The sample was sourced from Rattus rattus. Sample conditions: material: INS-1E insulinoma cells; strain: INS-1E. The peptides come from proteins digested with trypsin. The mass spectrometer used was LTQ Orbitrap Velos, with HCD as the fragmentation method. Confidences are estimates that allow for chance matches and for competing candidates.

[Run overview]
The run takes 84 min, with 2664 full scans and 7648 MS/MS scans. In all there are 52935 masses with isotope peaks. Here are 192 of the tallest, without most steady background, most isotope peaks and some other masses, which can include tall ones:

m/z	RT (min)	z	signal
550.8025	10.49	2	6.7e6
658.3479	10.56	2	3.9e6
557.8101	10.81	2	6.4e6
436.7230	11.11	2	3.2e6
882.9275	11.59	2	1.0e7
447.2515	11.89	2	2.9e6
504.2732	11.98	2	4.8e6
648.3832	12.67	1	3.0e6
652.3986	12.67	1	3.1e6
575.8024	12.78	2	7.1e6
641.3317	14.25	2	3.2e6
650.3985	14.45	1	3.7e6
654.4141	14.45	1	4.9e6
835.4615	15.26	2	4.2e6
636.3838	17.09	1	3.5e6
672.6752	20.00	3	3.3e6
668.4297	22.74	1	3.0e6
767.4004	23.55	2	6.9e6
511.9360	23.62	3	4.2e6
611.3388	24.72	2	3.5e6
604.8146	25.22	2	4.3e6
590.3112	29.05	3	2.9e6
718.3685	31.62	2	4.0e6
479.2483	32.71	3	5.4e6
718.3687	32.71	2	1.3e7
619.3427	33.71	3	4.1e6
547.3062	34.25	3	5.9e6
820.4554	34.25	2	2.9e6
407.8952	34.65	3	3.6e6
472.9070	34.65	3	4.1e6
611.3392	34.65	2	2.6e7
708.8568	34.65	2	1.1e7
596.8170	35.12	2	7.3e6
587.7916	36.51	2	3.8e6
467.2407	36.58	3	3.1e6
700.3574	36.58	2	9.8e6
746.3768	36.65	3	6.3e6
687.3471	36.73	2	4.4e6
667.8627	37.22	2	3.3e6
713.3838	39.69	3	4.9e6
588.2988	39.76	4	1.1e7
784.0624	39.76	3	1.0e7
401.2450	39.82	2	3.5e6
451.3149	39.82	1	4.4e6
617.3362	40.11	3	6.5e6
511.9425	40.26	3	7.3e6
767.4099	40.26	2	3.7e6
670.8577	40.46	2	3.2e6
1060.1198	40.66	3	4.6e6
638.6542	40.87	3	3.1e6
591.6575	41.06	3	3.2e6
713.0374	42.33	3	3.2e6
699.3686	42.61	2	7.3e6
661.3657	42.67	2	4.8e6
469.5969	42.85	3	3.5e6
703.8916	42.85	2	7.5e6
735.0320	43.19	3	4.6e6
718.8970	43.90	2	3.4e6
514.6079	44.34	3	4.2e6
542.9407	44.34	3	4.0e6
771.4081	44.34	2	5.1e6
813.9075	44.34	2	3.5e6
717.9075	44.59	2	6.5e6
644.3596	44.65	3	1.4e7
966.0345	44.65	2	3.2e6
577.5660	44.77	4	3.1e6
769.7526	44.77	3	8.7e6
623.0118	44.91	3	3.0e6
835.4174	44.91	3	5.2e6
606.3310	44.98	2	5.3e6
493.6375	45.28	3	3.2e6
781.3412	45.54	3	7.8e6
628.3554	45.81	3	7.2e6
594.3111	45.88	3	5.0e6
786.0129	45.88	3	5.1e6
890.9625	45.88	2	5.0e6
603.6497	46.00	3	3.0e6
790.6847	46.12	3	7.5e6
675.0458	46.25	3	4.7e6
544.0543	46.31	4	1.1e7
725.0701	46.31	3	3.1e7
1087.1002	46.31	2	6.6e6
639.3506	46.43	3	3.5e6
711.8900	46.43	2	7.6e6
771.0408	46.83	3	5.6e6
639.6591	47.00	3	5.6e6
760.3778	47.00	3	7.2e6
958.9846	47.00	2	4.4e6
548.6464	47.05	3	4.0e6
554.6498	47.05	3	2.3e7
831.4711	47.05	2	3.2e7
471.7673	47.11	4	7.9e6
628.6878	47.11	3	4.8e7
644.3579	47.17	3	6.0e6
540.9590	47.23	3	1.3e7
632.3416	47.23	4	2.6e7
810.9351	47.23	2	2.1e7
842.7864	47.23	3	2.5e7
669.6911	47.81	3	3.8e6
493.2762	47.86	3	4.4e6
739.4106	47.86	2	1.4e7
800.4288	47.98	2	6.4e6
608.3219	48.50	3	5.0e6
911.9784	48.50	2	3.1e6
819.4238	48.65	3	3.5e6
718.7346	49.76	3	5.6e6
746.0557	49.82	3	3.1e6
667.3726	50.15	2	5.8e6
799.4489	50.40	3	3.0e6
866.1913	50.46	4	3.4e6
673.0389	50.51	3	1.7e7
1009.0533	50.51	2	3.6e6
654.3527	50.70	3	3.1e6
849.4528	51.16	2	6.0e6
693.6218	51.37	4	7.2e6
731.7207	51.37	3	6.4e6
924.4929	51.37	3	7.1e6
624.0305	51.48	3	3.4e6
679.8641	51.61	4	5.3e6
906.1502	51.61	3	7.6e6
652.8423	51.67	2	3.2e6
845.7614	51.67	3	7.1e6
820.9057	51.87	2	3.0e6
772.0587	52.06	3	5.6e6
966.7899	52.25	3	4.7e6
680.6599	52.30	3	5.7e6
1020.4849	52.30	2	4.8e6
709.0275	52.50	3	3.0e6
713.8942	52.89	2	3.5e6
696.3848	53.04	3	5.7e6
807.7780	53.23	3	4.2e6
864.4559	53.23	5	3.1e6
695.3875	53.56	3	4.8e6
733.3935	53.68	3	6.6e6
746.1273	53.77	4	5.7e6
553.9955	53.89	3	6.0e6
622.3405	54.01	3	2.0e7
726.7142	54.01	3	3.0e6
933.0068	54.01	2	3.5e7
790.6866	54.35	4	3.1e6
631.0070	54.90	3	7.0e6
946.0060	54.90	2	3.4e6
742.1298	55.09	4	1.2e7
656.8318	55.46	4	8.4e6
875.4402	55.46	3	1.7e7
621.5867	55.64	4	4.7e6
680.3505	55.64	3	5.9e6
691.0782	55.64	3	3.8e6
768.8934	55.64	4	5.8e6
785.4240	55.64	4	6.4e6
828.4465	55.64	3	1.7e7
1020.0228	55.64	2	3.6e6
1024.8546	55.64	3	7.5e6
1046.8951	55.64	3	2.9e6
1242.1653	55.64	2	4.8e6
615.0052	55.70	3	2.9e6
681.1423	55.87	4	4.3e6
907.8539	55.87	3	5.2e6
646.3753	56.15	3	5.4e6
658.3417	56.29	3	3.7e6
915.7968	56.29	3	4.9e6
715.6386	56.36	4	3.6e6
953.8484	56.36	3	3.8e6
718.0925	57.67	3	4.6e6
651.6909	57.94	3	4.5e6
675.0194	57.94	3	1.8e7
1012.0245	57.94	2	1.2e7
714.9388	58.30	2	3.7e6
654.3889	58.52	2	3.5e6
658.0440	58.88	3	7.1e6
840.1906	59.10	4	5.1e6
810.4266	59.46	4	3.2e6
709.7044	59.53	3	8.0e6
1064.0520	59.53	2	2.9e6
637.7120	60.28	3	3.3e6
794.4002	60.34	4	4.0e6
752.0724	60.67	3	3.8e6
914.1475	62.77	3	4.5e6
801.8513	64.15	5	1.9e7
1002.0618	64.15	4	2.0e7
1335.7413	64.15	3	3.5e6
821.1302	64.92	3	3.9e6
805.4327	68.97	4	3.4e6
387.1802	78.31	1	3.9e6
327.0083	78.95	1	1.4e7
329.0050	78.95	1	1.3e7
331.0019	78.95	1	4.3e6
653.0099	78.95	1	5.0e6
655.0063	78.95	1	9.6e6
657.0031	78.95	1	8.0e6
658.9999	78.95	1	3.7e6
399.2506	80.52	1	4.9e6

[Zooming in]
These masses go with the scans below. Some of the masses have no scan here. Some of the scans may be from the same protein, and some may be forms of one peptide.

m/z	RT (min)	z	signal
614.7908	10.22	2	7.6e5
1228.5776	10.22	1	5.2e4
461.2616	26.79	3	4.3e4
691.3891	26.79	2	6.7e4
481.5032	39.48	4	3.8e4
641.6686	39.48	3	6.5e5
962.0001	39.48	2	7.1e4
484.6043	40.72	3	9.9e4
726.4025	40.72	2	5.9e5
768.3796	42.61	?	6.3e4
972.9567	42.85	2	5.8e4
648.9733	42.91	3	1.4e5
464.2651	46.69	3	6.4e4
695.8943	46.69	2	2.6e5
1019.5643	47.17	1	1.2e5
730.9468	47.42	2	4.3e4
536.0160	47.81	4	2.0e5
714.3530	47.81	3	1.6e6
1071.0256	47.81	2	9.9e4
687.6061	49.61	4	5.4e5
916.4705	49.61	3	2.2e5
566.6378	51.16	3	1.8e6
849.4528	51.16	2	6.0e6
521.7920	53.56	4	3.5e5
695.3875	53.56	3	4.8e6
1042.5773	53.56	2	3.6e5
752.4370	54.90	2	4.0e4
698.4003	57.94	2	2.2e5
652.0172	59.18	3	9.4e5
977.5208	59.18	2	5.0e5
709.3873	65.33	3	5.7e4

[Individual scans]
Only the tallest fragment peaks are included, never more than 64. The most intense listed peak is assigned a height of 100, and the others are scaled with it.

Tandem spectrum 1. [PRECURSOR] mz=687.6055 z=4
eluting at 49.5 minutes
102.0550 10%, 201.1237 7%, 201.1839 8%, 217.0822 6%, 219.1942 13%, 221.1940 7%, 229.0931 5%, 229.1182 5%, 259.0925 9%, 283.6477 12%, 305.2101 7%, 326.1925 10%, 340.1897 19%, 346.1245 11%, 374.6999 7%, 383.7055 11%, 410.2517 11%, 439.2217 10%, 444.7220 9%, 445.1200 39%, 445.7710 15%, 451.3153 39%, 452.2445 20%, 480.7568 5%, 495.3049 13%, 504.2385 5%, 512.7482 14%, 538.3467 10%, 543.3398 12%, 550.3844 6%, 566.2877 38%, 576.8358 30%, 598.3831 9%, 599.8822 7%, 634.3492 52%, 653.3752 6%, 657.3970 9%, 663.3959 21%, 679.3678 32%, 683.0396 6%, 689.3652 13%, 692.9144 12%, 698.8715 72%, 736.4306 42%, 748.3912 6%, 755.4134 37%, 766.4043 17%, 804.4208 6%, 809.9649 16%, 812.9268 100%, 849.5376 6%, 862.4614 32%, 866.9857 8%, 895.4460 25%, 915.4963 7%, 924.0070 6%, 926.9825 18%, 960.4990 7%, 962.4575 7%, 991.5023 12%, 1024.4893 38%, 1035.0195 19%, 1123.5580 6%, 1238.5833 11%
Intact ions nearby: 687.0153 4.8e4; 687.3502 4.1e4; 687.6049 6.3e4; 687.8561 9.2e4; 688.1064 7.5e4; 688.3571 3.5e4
Annotated peaks:
mz,ion
451.3153,y1+
663.3959,y3+
410.2517,y4++
445.7710,y5++
495.3049,y6++
576.8358,y7++
634.3492,y8++
698.8715,y9++
755.4134,y10++
812.9268,y11++
862.4614,y12++
926.9825,y13++
991.5023,y14++
1035.0195,y15++
452.2445,b1+
566.2877,b2+
679.3678,b3+
766.4043,b4+
895.4460,b5+
1024.4893,b6+
1123.5580,b7+
1238.5833,b8+
748.3912,b4-H2O+
960.4990,b6-CH4SO+
201.1237,internal-LS
217.0822,internal-SE
229.1182,internal-EV
259.0925,internal-EE
346.1245,internal-SEE
102.0550,immonium E
305.2101,whole tag
Ranked matches:
1) [+304.2054]-M[+15.9949]NLSEEVDLEDYVARPDK[+304.2054]	0.99
From: 26S proteasome regulatory subunit 6B (Psmc4, Q63570, Rattus norvegicus)

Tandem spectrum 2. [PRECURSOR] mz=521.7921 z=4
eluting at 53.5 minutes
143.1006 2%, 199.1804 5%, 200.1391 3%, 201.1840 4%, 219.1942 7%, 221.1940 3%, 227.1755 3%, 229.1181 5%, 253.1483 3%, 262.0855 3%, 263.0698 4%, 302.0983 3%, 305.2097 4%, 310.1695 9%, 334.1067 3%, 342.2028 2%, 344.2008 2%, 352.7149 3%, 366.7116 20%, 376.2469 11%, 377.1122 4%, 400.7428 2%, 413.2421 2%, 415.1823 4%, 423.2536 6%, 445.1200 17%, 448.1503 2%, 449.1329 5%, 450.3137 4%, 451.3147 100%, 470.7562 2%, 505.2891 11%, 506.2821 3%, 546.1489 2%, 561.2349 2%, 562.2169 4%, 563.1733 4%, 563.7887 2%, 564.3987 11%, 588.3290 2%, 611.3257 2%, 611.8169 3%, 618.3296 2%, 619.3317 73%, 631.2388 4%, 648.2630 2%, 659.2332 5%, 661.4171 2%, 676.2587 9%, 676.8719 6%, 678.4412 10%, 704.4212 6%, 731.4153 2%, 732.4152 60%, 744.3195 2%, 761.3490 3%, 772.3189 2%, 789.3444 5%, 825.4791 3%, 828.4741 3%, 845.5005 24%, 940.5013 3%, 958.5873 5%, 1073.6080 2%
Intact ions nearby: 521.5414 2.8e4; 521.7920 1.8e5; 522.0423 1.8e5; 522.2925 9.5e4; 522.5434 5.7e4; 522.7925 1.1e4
Annotated peaks:
mz,ion
451.3147,y1+
564.3987,y2+
678.4412,y3+
825.4791,y4+
413.2421,y4++
940.5013,y5+
470.7562,y5++
563.7887,y7++
676.8719,y9++
376.2469,b1+
505.2891,b2+
619.3317,b3+
732.4152,b4+
845.5005,b5+
958.5873,b6+
1073.6080,b7+
661.4171,y3-NH3+
611.3257,y8-H2O++
611.8169,y8-NH3++
828.4741,b5-NH3+
704.4212,a4+
199.1804,internal-LL-CO
227.1755,internal-LL
229.1181,internal-LD
262.0855,internal-M[+15.9949]N
263.0698,internal-DM[+15.9949]
302.0983,internal-DAD
334.1067,internal-ADM[+15.9949]
342.2028,internal-LLD
377.1122,internal-DM[+15.9949]N
415.1823,internal-LDAD
448.1503,internal-ADM[+15.9949]N
449.1329,internal-DADM[+15.9949]
305.2097,whole tag
Ranked matches:
1) [+304.2054]-AENLLLDADM[+15.9949]NIK[+304.2054]	0.99
From: Serine/threonine-protein kinase MARK1 (Mark1, O08678, Rattus norvegicus) (or a close relative)

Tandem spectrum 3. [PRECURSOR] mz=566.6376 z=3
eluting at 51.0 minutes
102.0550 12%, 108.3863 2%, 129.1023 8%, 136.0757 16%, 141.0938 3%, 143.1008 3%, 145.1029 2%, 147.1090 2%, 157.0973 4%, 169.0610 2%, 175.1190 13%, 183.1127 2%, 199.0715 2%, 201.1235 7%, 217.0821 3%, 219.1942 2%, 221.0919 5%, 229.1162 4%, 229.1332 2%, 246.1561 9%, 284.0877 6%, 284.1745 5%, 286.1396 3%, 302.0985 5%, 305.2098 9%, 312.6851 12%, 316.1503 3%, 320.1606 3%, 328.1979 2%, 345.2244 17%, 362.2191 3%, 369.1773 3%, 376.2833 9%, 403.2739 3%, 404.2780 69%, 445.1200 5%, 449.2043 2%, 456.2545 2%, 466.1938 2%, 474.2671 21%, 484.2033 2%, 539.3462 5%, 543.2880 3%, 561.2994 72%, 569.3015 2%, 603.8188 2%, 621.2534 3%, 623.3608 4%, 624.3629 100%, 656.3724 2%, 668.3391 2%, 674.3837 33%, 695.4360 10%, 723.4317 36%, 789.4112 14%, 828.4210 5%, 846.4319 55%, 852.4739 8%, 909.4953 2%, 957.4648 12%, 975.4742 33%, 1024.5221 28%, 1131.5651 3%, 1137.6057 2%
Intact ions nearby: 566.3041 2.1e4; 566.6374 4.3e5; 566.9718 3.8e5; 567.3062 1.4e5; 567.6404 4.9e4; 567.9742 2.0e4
Annotated peaks:
mz,ion
175.1190,y1+
246.1561,y2+
345.2244,y3+
474.2671,y4+
561.2994,y5+
674.3837,y6+
789.4112,y7+
846.4319,y8+
975.4742,y9+
1131.5651,y11+
404.2780,b1+
624.3629,b3+
723.4317,b4+
852.4739,b5+
909.4953,b6+
1024.5221,b7+
1137.6057,b8+
328.1979,y3-NH3+
456.2545,y4-H2O+
543.2880,y5-H2O+
656.3724,y6-H2O+
828.4210,y8-H2O+
957.4648,y9-H2O+
376.2833,a1+
539.3462,a2+
695.4360,a4+
129.1023,internal-GV-CO
157.0973,internal-GV
183.1127,internal-LS-H2O
199.0715,internal-SE-H2O
201.1235,internal-LS
217.0821,internal-SE
221.0919,internal-YG
229.1162,internal-VE
284.0877,internal-EGD-H2O
286.1396,internal-GVE
302.0985,internal-EGD
316.1503,internal-DLS
320.1606,internal-YGV
449.2043,internal-YGVE
102.0550,immonium E
136.0757,immonium Y
305.2098,whole tag
Ranked matches:
1) [+304.2054]-VYGVEGDLSEVAR	0.99
From: Diphosphomevalonate decarboxylase (Mvd, Q62967, Rattus norvegicus)

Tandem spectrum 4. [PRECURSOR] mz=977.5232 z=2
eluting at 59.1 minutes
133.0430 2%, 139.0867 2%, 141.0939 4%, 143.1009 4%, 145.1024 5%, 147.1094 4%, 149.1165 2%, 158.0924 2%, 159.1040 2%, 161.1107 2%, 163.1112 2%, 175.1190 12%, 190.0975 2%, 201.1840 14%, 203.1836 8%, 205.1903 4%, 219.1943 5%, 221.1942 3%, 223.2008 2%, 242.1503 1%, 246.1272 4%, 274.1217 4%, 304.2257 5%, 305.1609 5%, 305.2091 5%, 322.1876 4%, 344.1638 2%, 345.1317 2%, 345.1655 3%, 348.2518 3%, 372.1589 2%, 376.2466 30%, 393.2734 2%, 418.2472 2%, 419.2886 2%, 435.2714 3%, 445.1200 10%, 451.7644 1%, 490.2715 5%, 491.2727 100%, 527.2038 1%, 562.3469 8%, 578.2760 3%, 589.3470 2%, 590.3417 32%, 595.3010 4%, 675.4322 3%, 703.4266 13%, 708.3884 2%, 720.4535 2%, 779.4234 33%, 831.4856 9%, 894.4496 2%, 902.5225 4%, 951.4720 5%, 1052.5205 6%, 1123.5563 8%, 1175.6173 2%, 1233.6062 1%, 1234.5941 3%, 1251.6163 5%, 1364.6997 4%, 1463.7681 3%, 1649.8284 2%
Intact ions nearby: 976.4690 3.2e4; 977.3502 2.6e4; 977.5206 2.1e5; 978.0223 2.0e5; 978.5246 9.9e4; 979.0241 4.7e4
Annotated peaks:
mz,ion
175.1190,y1+
322.1876,y2+
435.2714,y3+
595.3010,y4+
708.3884,y5+
779.4234,y6+
894.4496,y7+
951.4720,y8+
1052.5205,y9+
1123.5563,y10+
1251.6163,y11+
1364.6997,y12+
1463.7681,y13+
376.2466,b1+
491.2727,b2+
590.3417,b3+
703.4266,b4+
831.4856,b5+
902.5225,b6+
1175.6173,b9+
158.0924,y1-NH3+
305.1609,y2-NH3+
418.2472,y3-NH3+
578.2760,y4-NH3+
1233.6062,y11-H2O+
1234.5941,y11-NH3+
348.2518,a1+
562.3469,a3+
675.4322,a4+
242.1503,internal-IQ
246.1272,internal-IC[+57.0215]-CO
274.1217,internal-IC[+57.0215]
133.0430,immonium C(cam)
305.2091,whole tag
Ranked matches:
1) [+304.2054]-ADVIQATGDAIC[+57.0215]IFR	0.99
From: FACT complex subunit SSRP1 (Ssrp1, Q04931, Rattus norvegicus)

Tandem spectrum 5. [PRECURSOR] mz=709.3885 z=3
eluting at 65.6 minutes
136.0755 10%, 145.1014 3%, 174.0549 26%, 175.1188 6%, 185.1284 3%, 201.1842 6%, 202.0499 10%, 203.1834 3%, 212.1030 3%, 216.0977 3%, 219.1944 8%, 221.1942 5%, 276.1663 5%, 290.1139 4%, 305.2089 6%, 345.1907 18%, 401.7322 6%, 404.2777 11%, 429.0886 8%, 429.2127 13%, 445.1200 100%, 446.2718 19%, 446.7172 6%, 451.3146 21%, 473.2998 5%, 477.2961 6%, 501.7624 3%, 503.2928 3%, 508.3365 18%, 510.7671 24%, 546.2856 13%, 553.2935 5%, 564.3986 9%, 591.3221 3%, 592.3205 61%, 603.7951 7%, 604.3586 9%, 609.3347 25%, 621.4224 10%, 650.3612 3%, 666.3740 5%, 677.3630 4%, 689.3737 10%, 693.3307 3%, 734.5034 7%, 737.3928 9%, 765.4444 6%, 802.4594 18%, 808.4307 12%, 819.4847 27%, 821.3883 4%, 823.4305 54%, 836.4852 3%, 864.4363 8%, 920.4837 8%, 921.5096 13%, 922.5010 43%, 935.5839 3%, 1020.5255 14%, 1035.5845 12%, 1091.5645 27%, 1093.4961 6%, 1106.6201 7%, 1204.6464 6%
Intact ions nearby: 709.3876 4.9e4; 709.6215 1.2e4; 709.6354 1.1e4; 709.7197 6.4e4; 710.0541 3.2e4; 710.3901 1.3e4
Annotated peaks:
mz,ion
175.1188,y1+
276.1663,y2+
446.2718,y4+
609.3347,y5+
823.4305,y7+
922.5010,y8+
1035.5845,y9+
1106.6201,y10+
477.2961,b2+
592.3205,b3+
689.3737,b4+
802.4594,b5+
1020.5255,b6+
1091.5645,b7+
1204.6464,b8+
591.3221,y5-H2O+
429.2127,internal-PLW[+31.9898]
136.0755,immonium Y
305.2089,whole tag
Ranked matches:
1) [+304.2054]-TADPLW[+31.9898]ALVDVYGLTR	0.90
From: E3 ubiquitin-protein ligase NEURL1 (Neurl1, A0A8I5ZN22, Rattus norvegicus)

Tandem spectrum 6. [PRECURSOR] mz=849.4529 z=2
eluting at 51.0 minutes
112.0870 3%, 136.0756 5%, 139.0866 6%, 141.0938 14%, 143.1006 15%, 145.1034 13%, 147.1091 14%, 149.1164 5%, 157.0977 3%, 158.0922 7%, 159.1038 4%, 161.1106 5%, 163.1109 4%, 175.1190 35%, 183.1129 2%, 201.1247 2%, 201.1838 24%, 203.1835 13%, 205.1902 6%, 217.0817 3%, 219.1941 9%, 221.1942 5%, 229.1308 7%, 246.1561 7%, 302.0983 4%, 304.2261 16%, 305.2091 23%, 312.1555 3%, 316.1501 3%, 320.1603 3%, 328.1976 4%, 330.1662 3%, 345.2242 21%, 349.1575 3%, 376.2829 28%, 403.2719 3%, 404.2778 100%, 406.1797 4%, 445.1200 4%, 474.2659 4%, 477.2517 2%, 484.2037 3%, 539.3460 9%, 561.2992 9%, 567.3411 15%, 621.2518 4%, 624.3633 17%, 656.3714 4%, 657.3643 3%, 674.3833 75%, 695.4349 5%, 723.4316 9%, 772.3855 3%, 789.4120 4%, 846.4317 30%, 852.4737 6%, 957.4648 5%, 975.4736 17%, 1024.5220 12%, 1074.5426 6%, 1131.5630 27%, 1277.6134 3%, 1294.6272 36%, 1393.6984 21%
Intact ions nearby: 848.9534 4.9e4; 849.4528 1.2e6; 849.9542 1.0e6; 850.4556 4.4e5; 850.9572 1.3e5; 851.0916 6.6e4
The same neutral mass as scan 3, at another charge and at about the same time. Recurring here: that scan's y3+, y4+, y5+, y6+, y7+, y8+, y9+ and y11+.
Annotated peaks:
mz,ion
175.1190,y1+
246.1561,y2+
345.2242,y3+
474.2659,y4+
561.2992,y5+
674.3833,y6+
789.4120,y7+
846.4317,y8+
975.4736,y9+
1074.5426,y10+
1131.5630,y11+
1294.6272,y12+
404.2778,b1+
567.3411,b2+
624.3633,b3+
723.4316,b4+
852.4737,b5+
1024.5220,b7+
158.0922,y1-NH3+
229.1308,y2-NH3+
328.1976,y3-NH3+
656.3714,y6-H2O+
772.3855,y7-NH3+
957.4648,y9-H2O+
376.2829,a1+
539.3460,a2+
695.4349,a4+
157.0977,internal-GV
183.1129,internal-LS-H2O
201.1247,internal-LS
217.0817,internal-SE
302.0983,internal-EGD
312.1555,internal-LSE-H2O
316.1501,internal-DLS
320.1603,internal-YGV
330.1662,internal-LSE
112.0870,immonium R-NH3
136.0756,immonium Y
305.2091,whole tag
657.3643,y6-H2O+ 13C
Ranked matches:
1) [+304.2054]-VYGVEGDLSEVAR	0.99
From: Diphosphomevalonate decarboxylase (Mvd, Q62967, Rattus norvegicus)

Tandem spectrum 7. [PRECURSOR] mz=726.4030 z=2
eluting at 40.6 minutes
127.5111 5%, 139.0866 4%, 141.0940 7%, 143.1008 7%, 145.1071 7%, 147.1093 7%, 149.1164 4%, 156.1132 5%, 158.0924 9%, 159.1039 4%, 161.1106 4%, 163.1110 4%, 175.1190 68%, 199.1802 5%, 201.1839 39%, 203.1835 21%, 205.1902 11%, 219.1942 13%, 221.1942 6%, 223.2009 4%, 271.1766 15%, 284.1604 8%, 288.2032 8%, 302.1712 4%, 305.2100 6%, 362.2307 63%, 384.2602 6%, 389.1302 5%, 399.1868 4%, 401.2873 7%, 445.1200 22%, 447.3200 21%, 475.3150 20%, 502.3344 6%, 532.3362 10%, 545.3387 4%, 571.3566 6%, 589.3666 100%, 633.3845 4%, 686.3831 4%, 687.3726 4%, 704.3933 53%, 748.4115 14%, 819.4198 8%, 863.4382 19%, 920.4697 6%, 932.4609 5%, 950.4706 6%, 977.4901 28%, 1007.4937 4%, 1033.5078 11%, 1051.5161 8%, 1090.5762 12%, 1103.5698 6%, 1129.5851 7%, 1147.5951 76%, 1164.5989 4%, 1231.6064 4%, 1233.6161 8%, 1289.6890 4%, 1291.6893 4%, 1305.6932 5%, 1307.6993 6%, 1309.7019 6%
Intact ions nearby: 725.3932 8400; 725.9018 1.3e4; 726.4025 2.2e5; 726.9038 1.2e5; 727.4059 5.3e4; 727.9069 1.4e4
Annotated peaks:
mz,ion
175.1190,y1+
288.2032,y2+
401.2873,y3+
502.3344,y4+
589.3666,y5+
704.3933,y6+
819.4198,y7+
920.4697,y8+
977.4901,y9+
1090.5762,y10+
362.2307,b1+
475.3150,b2+
532.3362,b3+
633.3845,b4+
748.4115,b5+
863.4382,b6+
950.4706,b7+
1051.5161,b8+
1164.5989,b9+
158.0924,y1-NH3+
271.1766,y2-NH3+
384.2602,y3-NH3+
571.3566,y5-H2O+
686.3831,y6-H2O+
687.3726,y6-NH3+
932.4609,b7-H2O+
1033.5078,b8-H2O+
447.3200,a2+
284.1604,internal-STL-H2O
302.1712,internal-STL
389.1302,internal-GTDD
305.2100,whole tag
Ranked matches:
1) [+304.2054]-GLGTDDSTLIR	0.99
From: Annexin A4 (Anxa4, P55260, Rattus norvegicus)

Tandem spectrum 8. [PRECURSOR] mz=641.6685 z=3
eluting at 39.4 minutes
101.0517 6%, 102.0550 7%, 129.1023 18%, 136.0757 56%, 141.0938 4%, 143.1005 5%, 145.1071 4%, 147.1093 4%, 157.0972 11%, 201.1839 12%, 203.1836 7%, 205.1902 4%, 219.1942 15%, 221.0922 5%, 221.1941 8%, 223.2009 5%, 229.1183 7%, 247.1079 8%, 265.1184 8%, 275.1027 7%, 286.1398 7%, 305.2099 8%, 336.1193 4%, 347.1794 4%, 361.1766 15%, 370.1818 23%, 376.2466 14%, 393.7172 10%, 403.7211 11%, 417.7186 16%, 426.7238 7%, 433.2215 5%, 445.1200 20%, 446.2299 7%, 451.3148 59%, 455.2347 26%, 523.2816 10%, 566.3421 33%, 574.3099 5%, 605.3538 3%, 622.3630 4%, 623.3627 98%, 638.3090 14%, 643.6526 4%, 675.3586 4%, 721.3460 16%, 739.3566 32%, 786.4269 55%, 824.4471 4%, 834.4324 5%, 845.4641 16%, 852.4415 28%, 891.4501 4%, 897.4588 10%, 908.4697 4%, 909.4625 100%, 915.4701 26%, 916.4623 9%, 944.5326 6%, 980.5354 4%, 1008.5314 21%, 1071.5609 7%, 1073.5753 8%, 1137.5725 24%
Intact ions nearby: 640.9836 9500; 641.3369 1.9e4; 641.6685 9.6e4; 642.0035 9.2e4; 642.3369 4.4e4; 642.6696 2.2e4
Annotated peaks:
mz,ion
451.3148,y1+
566.3421,y2+
623.3627,y3+
786.4269,y4+
393.7172,y4++
915.4701,y5+
1071.5609,y7+
376.2466,b1+
523.2816,b2+
638.3090,b3+
739.3566,b4+
852.4415,b5+
909.4625,b6+
1008.5314,b7+
1137.5725,b8+
605.3538,y3-H2O+
897.4588,y5-H2O+
574.3099,b3-CH4SO+
675.3586,b4-CH4SO+
721.3460,b4-H2O+
834.4324,b5-H2O+
845.4641,b6-CH4SO+
891.4501,b6-H2O+
944.5326,b7-CH4SO+
1073.5753,b8-CH4SO+
824.4471,a5+
980.5354,a7+
129.1023,internal-GV-CO
157.0972,internal-GV
221.0922,internal-YG
229.1183,internal-VE
286.1398,internal-GVE
336.1193,internal-YGD
102.0550,immonium E
136.0757,immonium Y
305.2099,whole tag
916.4623,y5+ 13C
Ranked matches:
1) [+304.2054]-AM[+15.9949]DTLGVEYGDK[+304.2054]	0.99
From: Guanine nucleotide-binding protein G(o) subunit alpha (Gnao1, P59215, Rattus norvegicus)

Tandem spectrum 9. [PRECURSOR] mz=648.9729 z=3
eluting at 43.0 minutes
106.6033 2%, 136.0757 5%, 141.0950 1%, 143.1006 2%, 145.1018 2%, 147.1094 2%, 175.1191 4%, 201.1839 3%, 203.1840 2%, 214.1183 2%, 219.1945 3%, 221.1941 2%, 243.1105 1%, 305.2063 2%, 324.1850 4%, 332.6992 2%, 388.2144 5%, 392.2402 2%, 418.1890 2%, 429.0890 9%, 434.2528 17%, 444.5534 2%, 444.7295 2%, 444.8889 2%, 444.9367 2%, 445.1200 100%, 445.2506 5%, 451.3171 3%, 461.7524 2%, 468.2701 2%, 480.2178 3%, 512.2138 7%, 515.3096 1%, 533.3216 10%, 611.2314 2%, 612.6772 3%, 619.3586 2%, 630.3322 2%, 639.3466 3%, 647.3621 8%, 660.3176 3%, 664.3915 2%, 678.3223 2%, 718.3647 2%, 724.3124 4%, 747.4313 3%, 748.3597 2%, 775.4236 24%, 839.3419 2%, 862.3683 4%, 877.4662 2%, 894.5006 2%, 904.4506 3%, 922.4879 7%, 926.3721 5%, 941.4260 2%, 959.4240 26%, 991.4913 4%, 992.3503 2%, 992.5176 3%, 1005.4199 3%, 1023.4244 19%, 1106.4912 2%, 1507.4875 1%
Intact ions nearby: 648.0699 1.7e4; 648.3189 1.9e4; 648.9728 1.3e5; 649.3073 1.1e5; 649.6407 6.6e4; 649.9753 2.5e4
Annotated peaks:
mz,ion
175.1191,y1+
611.2314,y4+
724.3124,y5+
839.3419,y6+
926.3721,y7+
1023.4244,y8+
512.2138,y8++
434.2528,b1+
533.3216,b2+
647.3621,b3+
775.4236,b4+
922.4879,b5+
418.1890,y3-CH4SO+
660.3176,y5-CH4SO+
862.3683,y7-CH4SO+
959.4240,y8-CH4SO+
1005.4199,y8-H2O+
480.2178,y8-CH4SO++
1106.4912,y9-CH4SO+
515.3096,b2-H2O+
630.3322,b3-NH3+
747.4313,a4+
894.5006,a5+
Ranked matches:
1) [+304.2054]-EVNQFPSDIEC[+57.0215]M[+15.9949]R	0.99
From: a variant or close relative of Ankyrin repeat domain-containing protein 17 (Ankrd17, A0A8I6AAR9, Rattus norvegicus)

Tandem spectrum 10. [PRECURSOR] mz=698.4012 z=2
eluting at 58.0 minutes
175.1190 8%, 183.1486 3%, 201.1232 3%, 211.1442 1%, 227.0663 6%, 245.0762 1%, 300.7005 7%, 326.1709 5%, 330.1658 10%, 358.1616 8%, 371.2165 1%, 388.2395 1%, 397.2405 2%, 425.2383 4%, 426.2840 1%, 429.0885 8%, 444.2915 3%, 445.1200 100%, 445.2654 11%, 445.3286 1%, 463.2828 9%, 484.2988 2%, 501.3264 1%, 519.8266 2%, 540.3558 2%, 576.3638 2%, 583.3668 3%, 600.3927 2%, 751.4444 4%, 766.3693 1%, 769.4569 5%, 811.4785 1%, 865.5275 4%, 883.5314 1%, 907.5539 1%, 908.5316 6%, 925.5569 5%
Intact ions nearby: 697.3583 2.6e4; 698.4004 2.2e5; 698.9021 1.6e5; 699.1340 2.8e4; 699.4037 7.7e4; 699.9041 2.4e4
Annotated peaks:
mz,ion
175.1190,y1+
388.2395,y3+
501.3264,y4+
600.3927,y5+
925.5569,y8+
463.2828,y8++
519.8266,y9++
576.3638,y10++
245.0762,b2+
358.1616,b3+
371.2165,y3-NH3+
484.2988,y4-NH3+
583.3668,y5-NH3+
811.4785,y7-NH3+
907.5539,y8-H2O+
908.5316,y8-NH3+
227.0663,b2-H2O+
330.1658,a3+
326.1709,internal-PLD
425.2383,internal-PLDV
426.2840,internal-VIGR
Ranked matches:
1) [+42.0106]-SDILPLDVIGRR	0.99
From: Tubulin-specific chaperone E (Tbce, Q5FVQ9, Rattus norvegicus)

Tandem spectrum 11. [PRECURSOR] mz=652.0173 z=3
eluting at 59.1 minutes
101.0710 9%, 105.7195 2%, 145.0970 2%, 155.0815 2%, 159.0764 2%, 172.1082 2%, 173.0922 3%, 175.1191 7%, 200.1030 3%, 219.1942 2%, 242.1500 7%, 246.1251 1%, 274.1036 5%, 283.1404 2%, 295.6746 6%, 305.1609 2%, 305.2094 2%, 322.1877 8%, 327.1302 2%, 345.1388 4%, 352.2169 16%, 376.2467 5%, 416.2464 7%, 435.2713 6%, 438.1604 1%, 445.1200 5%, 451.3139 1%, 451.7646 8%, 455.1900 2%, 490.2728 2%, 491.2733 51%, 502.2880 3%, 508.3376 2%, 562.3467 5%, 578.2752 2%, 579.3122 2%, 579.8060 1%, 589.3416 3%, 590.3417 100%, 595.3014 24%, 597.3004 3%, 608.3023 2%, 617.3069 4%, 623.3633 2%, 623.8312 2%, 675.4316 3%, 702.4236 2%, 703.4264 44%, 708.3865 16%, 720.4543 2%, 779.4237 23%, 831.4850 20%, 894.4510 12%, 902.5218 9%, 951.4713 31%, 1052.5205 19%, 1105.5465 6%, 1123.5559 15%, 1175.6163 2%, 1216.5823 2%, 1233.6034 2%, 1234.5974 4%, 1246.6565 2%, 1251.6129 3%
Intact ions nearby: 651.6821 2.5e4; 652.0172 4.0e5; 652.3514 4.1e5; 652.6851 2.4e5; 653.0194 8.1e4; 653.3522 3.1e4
Same neutral mass as scan 4, in a different charge state and at about the same time. Recurring here: scan 4's y4+, y5+, y6+, y7+, y8+, y9+, y10+ and y11+.
Annotated peaks:
mz,ion
175.1191,y1+
322.1877,y2+
435.2713,y3+
595.3014,y4+
708.3865,y5+
779.4237,y6+
894.4510,y7+
951.4713,y8+
1052.5205,y9+
1123.5559,y10+
1251.6129,y11+
376.2467,b1+
491.2733,b2+
590.3417,b3+
703.4264,b4+
831.4850,b5+
902.5218,b6+
1175.6163,b9+
1246.6565,b10+
305.1609,y2-NH3+
578.2752,y4-NH3+
1105.5465,y10-H2O+
1233.6034,y11-H2O+
1234.5974,y11-NH3+
617.3069,y11-H2O++
562.3467,a3+
675.4316,a4+
145.0970,internal-AT-CO
155.0815,internal-AT-H2O
159.0764,internal-TG
172.1082,internal-QA-CO
173.0922,internal-AT
200.1030,internal-QA
242.1500,internal-IQ
274.1036,internal-TGD
345.1388,internal-ATGD
101.0710,immonium Q
305.2094,whole tag
Ranked matches:
1) [+304.2054]-ADVIQATGDAIC[+57.0215]IFR	0.99
From: FACT complex subunit SSRP1 (Ssrp1, Q04931, Rattus norvegicus)

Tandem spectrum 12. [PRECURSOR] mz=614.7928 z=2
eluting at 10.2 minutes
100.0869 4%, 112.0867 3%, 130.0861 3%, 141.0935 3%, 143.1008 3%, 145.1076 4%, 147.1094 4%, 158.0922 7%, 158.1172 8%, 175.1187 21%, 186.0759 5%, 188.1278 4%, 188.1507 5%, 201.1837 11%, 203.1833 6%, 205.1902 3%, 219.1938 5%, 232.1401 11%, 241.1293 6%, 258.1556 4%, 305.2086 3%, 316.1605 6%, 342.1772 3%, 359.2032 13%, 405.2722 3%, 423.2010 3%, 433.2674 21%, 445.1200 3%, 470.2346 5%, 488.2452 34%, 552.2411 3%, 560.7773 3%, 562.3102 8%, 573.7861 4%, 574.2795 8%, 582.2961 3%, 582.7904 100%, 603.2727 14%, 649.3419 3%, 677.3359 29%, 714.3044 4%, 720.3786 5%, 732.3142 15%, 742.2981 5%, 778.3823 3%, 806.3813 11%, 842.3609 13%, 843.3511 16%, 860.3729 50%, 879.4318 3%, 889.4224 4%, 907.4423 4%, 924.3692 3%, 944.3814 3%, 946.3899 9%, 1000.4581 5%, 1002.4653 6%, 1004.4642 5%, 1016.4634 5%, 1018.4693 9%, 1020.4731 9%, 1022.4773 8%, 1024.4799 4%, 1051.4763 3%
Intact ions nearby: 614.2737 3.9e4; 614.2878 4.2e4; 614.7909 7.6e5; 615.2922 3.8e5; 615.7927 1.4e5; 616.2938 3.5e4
Annotated peaks:
mz,ion
175.1187,y1+
423.2010,y3+
552.2411,y4+
433.2674,b1+
562.3102,b2+
677.3359,b3+
806.3813,b4+
158.0922,y1-NH3+
258.1556,y2-CH4SO+
359.2032,y3-CH4SO+
488.2452,y4-CH4SO+
603.2727,y5-CH4SO+
732.3142,y6-CH4SO+
889.4224,b5-H2O+
405.2722,a1+
649.3419,a3+
778.3823,a4+
582.7904,precursor-CH4SO++
112.0867,immonium R-NH3
305.2086,whole tag
Ranked matches:
1) [+304.2054]-QEDETM[+15.9949]R	0.99
From: Actin-related protein 2/3 complex subunit 3 (Arpc3_predicted, A6J198, Rattus norvegicus)

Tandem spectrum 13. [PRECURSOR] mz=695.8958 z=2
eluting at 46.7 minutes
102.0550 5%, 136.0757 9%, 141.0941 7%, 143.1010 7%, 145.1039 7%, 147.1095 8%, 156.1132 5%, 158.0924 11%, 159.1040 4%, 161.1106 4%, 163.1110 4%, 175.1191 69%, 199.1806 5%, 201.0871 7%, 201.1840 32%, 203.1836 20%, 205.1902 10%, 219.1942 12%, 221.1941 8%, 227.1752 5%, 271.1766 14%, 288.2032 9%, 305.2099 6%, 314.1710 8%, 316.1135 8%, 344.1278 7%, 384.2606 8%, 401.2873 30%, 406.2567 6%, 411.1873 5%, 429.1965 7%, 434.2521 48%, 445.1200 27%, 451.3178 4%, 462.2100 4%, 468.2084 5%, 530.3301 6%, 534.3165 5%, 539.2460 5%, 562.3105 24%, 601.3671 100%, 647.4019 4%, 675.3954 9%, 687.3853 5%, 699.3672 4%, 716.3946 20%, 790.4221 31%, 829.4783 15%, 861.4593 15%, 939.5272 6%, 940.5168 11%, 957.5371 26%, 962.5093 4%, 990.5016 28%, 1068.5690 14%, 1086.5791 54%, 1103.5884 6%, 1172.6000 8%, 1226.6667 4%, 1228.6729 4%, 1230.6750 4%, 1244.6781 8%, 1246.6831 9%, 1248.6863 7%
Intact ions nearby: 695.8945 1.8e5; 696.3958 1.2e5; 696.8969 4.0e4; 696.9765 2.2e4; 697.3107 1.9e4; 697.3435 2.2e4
Annotated peaks:
mz,ion
175.1191,y1+
288.2032,y2+
401.2873,y3+
530.3301,y4+
601.3671,y5+
716.3946,y6+
829.4783,y7+
957.5371,y8+
434.2521,b1+
562.3105,b2+
675.3954,b3+
790.4221,b4+
861.4593,b5+
990.5016,b6+
1103.5884,b7+
158.0924,y1-NH3+
271.1766,y2-NH3+
384.2606,y3-NH3+
699.3672,y6-NH3+
939.5272,y8-H2O+
940.5168,y8-NH3+
406.2567,a1+
534.3165,a2+
647.4019,a3+
962.5093,a6+
687.3853,precursor-NH3++
199.1806,internal-LL-CO
201.0871,internal-AE
227.1752,internal-LL
314.1710,internal-AEL
316.1135,internal-DAE
429.1965,internal-LDAE
102.0550,immonium E
305.2099,whole tag
Ranked matches:
1) [+304.2054]-EQLDAELLR	0.99
From: DNA-directed RNA polymerase subunit (Polr1f, D4ADH7, Rattus norvegicus)

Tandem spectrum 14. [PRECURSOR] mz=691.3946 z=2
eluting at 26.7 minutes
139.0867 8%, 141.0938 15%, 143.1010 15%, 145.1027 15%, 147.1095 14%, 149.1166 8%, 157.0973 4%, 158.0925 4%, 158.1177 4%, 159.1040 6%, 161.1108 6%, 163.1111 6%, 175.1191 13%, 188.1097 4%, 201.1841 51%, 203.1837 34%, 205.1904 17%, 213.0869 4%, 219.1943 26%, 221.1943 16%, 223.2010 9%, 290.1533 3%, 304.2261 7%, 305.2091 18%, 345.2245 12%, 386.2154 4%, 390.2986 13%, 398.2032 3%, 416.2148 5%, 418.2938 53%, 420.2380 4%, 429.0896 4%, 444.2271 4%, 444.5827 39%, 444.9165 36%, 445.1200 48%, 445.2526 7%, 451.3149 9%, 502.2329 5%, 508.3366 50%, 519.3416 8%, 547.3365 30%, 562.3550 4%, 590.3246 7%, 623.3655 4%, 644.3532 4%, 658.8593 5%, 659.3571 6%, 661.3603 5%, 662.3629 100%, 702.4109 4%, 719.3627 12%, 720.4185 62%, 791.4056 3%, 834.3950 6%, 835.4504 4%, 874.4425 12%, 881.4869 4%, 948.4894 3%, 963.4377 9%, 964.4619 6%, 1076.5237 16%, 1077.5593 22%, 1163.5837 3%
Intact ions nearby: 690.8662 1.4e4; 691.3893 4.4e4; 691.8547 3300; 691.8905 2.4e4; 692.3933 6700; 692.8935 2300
Annotated peaks:
mz,ion
451.3149,y1+
508.3366,y2+
623.3655,y3+
720.4185,y4+
835.4504,y5+
418.2938,b1+
547.3365,b2+
662.3629,b3+
874.4425,b5+
702.4109,y4-H2O+
644.3532,b3-H2O+
390.2986,a1+
519.3416,a2+
305.2091,whole tag
Ranked matches:
1) [+304.2054]-LEDPDGK[+304.2054]	0.99
From: Transmembrane emp24 domain-containing protein 7 (Tmed7, D3ZTX0, Rattus norvegicus) (or a close relative)

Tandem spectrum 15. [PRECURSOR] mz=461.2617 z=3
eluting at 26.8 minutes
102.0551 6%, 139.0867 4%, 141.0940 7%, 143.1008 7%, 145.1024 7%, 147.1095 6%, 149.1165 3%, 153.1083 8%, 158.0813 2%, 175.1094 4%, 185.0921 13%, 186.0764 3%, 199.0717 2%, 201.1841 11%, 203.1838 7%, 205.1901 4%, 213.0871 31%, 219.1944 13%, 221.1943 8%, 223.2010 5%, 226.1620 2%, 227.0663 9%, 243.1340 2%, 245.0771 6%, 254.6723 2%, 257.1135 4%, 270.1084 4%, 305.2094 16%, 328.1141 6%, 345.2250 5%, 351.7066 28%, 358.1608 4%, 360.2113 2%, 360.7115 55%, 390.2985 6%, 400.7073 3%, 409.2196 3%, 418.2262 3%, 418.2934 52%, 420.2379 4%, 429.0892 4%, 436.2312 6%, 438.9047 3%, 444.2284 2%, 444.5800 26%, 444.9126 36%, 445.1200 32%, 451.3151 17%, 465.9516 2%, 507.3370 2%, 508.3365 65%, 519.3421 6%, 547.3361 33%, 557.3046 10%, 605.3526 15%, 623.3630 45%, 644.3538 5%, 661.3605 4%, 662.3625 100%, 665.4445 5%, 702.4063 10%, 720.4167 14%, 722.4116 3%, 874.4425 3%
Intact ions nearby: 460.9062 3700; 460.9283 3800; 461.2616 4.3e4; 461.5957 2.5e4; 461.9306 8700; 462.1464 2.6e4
The same neutral mass as scan 14, at another charge and at about the same time. The peaks in common include that scan's b1+, b2+, b3+, b5+, y1+, y2+, y3+ and y4+.
Annotated peaks:
mz,ion
451.3151,y1+
226.1620,y1++
508.3365,y2+
254.6723,y2++
623.3630,y3+
720.4167,y4+
360.7115,y4++
418.2262,y5++
418.2934,b1+
547.3361,b2+
662.3625,b3+
874.4425,b5+
605.3526,y3-H2O+
702.4063,y4-H2O+
351.7066,y4-H2O++
409.2196,y5-H2O++
644.3538,b3-H2O+
390.2985,a1+
519.3421,a2+
185.0921,internal-DP-CO
213.0871,internal-DP
227.0663,internal-ED-H2O
245.0771,internal-ED
270.1084,internal-PDG
328.1141,internal-DPD
102.0551,immonium E
305.2094,whole tag
Ranked matches:
1) [+304.2054]-LEDPDGK[+304.2054]	0.99
From: Transmembrane emp24 domain-containing protein 7 (Tmed7, D3ZTX0, Rattus norvegicus) (or a close relative)

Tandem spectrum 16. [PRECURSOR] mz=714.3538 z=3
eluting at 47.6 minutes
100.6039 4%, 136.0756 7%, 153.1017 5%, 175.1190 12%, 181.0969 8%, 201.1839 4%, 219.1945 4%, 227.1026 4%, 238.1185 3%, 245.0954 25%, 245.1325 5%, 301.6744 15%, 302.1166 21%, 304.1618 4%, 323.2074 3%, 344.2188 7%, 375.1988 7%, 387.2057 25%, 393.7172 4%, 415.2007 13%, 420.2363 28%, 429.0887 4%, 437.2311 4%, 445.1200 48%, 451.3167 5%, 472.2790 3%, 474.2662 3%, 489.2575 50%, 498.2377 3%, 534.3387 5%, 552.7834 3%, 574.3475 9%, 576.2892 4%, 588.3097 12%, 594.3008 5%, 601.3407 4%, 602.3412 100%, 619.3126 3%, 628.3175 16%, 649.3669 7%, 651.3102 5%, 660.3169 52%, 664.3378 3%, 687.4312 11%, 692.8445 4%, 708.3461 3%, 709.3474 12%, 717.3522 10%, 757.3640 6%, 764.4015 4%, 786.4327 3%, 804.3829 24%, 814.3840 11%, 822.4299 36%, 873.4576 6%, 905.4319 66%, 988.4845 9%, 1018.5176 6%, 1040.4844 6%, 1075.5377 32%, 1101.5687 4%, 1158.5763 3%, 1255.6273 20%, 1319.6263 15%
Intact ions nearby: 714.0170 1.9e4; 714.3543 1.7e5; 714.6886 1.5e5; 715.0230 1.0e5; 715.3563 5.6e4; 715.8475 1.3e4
Annotated peaks:
mz,ion
175.1190,y1+
534.3387,y4+
649.3669,y5+
786.4327,y6+
393.7172,y6++
873.4576,y7+
437.2311,y7++
988.4845,y8+
1101.5687,y9+
664.3378,y11++
692.8445,y12++
420.2363,b1+
594.3008,b3+
757.3640,b4+
814.3840,b5+
1040.4844,b7+
489.2575,b2-H2O+
576.2892,b3-H2O+
708.3461,precursor-H2O+++
136.0756,immonium Y
Ranked matches:
1) [+304.2054]-DSSYGPEIDSHDFVLR	0.99
From: CMP-N-acetylneuraminate-beta-galactosamide-alpha-2,3-sialyltransferase 1 (St3gal1, Q6H8N0, Rattus norvegicus)

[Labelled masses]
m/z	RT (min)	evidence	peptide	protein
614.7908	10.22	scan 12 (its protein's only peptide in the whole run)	[+304.2054]-QEDETM[+15.9949]R	Actin-related protein 2/3 complex subunit 3 (A6J198) (rests on one peptide)
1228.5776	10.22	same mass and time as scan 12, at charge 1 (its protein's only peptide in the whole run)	[+304.2054]-QEDETM[+15.9949]R	Actin-related protein 2/3 complex subunit 3 (A6J198) (rests on one peptide)
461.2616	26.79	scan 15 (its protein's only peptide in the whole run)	[+304.2054]-LEDPDGK[+304.2054]	Tmed7 (or a close relative) (rests on one peptide)
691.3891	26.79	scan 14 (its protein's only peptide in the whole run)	[+304.2054]-LEDPDGK[+304.2054]	Tmed7 (or a close relative) (rests on one peptide)
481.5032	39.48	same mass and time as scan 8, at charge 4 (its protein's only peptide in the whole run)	[+304.2054]-AM[+15.9949]DTLGVEYGDK[+304.2054]	Gnao1 (rests on one peptide)
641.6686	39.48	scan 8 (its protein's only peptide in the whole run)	[+304.2054]-AM[+15.9949]DTLGVEYGDK[+304.2054]	Gnao1 (rests on one peptide)
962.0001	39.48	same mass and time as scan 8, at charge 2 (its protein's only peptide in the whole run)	[+304.2054]-AM[+15.9949]DTLGVEYGDK[+304.2054]	Gnao1 (rests on one peptide)
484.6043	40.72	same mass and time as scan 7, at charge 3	[+304.2054]-GLGTDDSTLIR	Anxa4
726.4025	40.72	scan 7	[+304.2054]-GLGTDDSTLIR	Anxa4
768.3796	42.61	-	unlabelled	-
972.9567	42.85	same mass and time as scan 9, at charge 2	[+304.2054]-EVNQFPSDIEC[+57.0215]M[+15.9949]R	a variant or close relative of Ankrd17
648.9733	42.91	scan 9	[+304.2054]-EVNQFPSDIEC[+57.0215]M[+15.9949]R	a variant or close relative of Ankrd17
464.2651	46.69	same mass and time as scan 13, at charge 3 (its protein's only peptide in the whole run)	[+304.2054]-EQLDAELLR	Polr1f (rests on one peptide)
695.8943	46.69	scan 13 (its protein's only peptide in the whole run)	[+304.2054]-EQLDAELLR	Polr1f (rests on one peptide)
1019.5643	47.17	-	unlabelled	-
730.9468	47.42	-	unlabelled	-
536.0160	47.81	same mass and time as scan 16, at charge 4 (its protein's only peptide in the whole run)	[+304.2054]-DSSYGPEIDSHDFVLR	St3gal1 (rests on one peptide)
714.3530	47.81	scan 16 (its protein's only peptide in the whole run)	[+304.2054]-DSSYGPEIDSHDFVLR	St3gal1 (rests on one peptide)
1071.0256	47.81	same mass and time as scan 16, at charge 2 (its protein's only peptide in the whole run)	[+304.2054]-DSSYGPEIDSHDFVLR	St3gal1 (rests on one peptide)
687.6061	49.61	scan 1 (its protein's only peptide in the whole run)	[+304.2054]-M[+15.9949]NLSEEVDLEDYVARPDK[+304.2054]	Psmc4 (rests on one peptide)
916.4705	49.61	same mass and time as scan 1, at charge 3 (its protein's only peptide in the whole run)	[+304.2054]-M[+15.9949]NLSEEVDLEDYVARPDK[+304.2054]	Psmc4 (rests on one peptide)
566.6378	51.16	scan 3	[+304.2054]-VYGVEGDLSEVAR	Mvd
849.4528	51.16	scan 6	[+304.2054]-VYGVEGDLSEVAR	Mvd
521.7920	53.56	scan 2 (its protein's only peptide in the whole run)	[+304.2054]-AENLLLDADM[+15.9949]NIK[+304.2054]	Mark1 (or a close relative) (rests on one peptide)
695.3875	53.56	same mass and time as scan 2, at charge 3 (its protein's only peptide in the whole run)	[+304.2054]-AENLLLDADM[+15.9949]NIK[+304.2054]	Mark1 (or a close relative) (rests on one peptide)
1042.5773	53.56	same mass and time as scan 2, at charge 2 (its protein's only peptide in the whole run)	[+304.2054]-AENLLLDADM[+15.9949]NIK[+304.2054]	Mark1 (or a close relative) (rests on one peptide)
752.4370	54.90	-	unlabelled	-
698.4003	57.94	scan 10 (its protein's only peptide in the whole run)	[+42.0106]-SDILPLDVIGRR	Tbce (rests on one peptide)
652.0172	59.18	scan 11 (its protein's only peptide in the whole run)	[+304.2054]-ADVIQATGDAIC[+57.0215]IFR	Ssrp1 (rests on one peptide)
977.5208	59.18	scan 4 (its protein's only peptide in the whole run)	[+304.2054]-ADVIQATGDAIC[+57.0215]IFR	Ssrp1 (rests on one peptide)
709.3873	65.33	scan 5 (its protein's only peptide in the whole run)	[+304.2054]-TADPLW[+31.9898]ALVDVYGLTR	Neurl1 (rests on one peptide)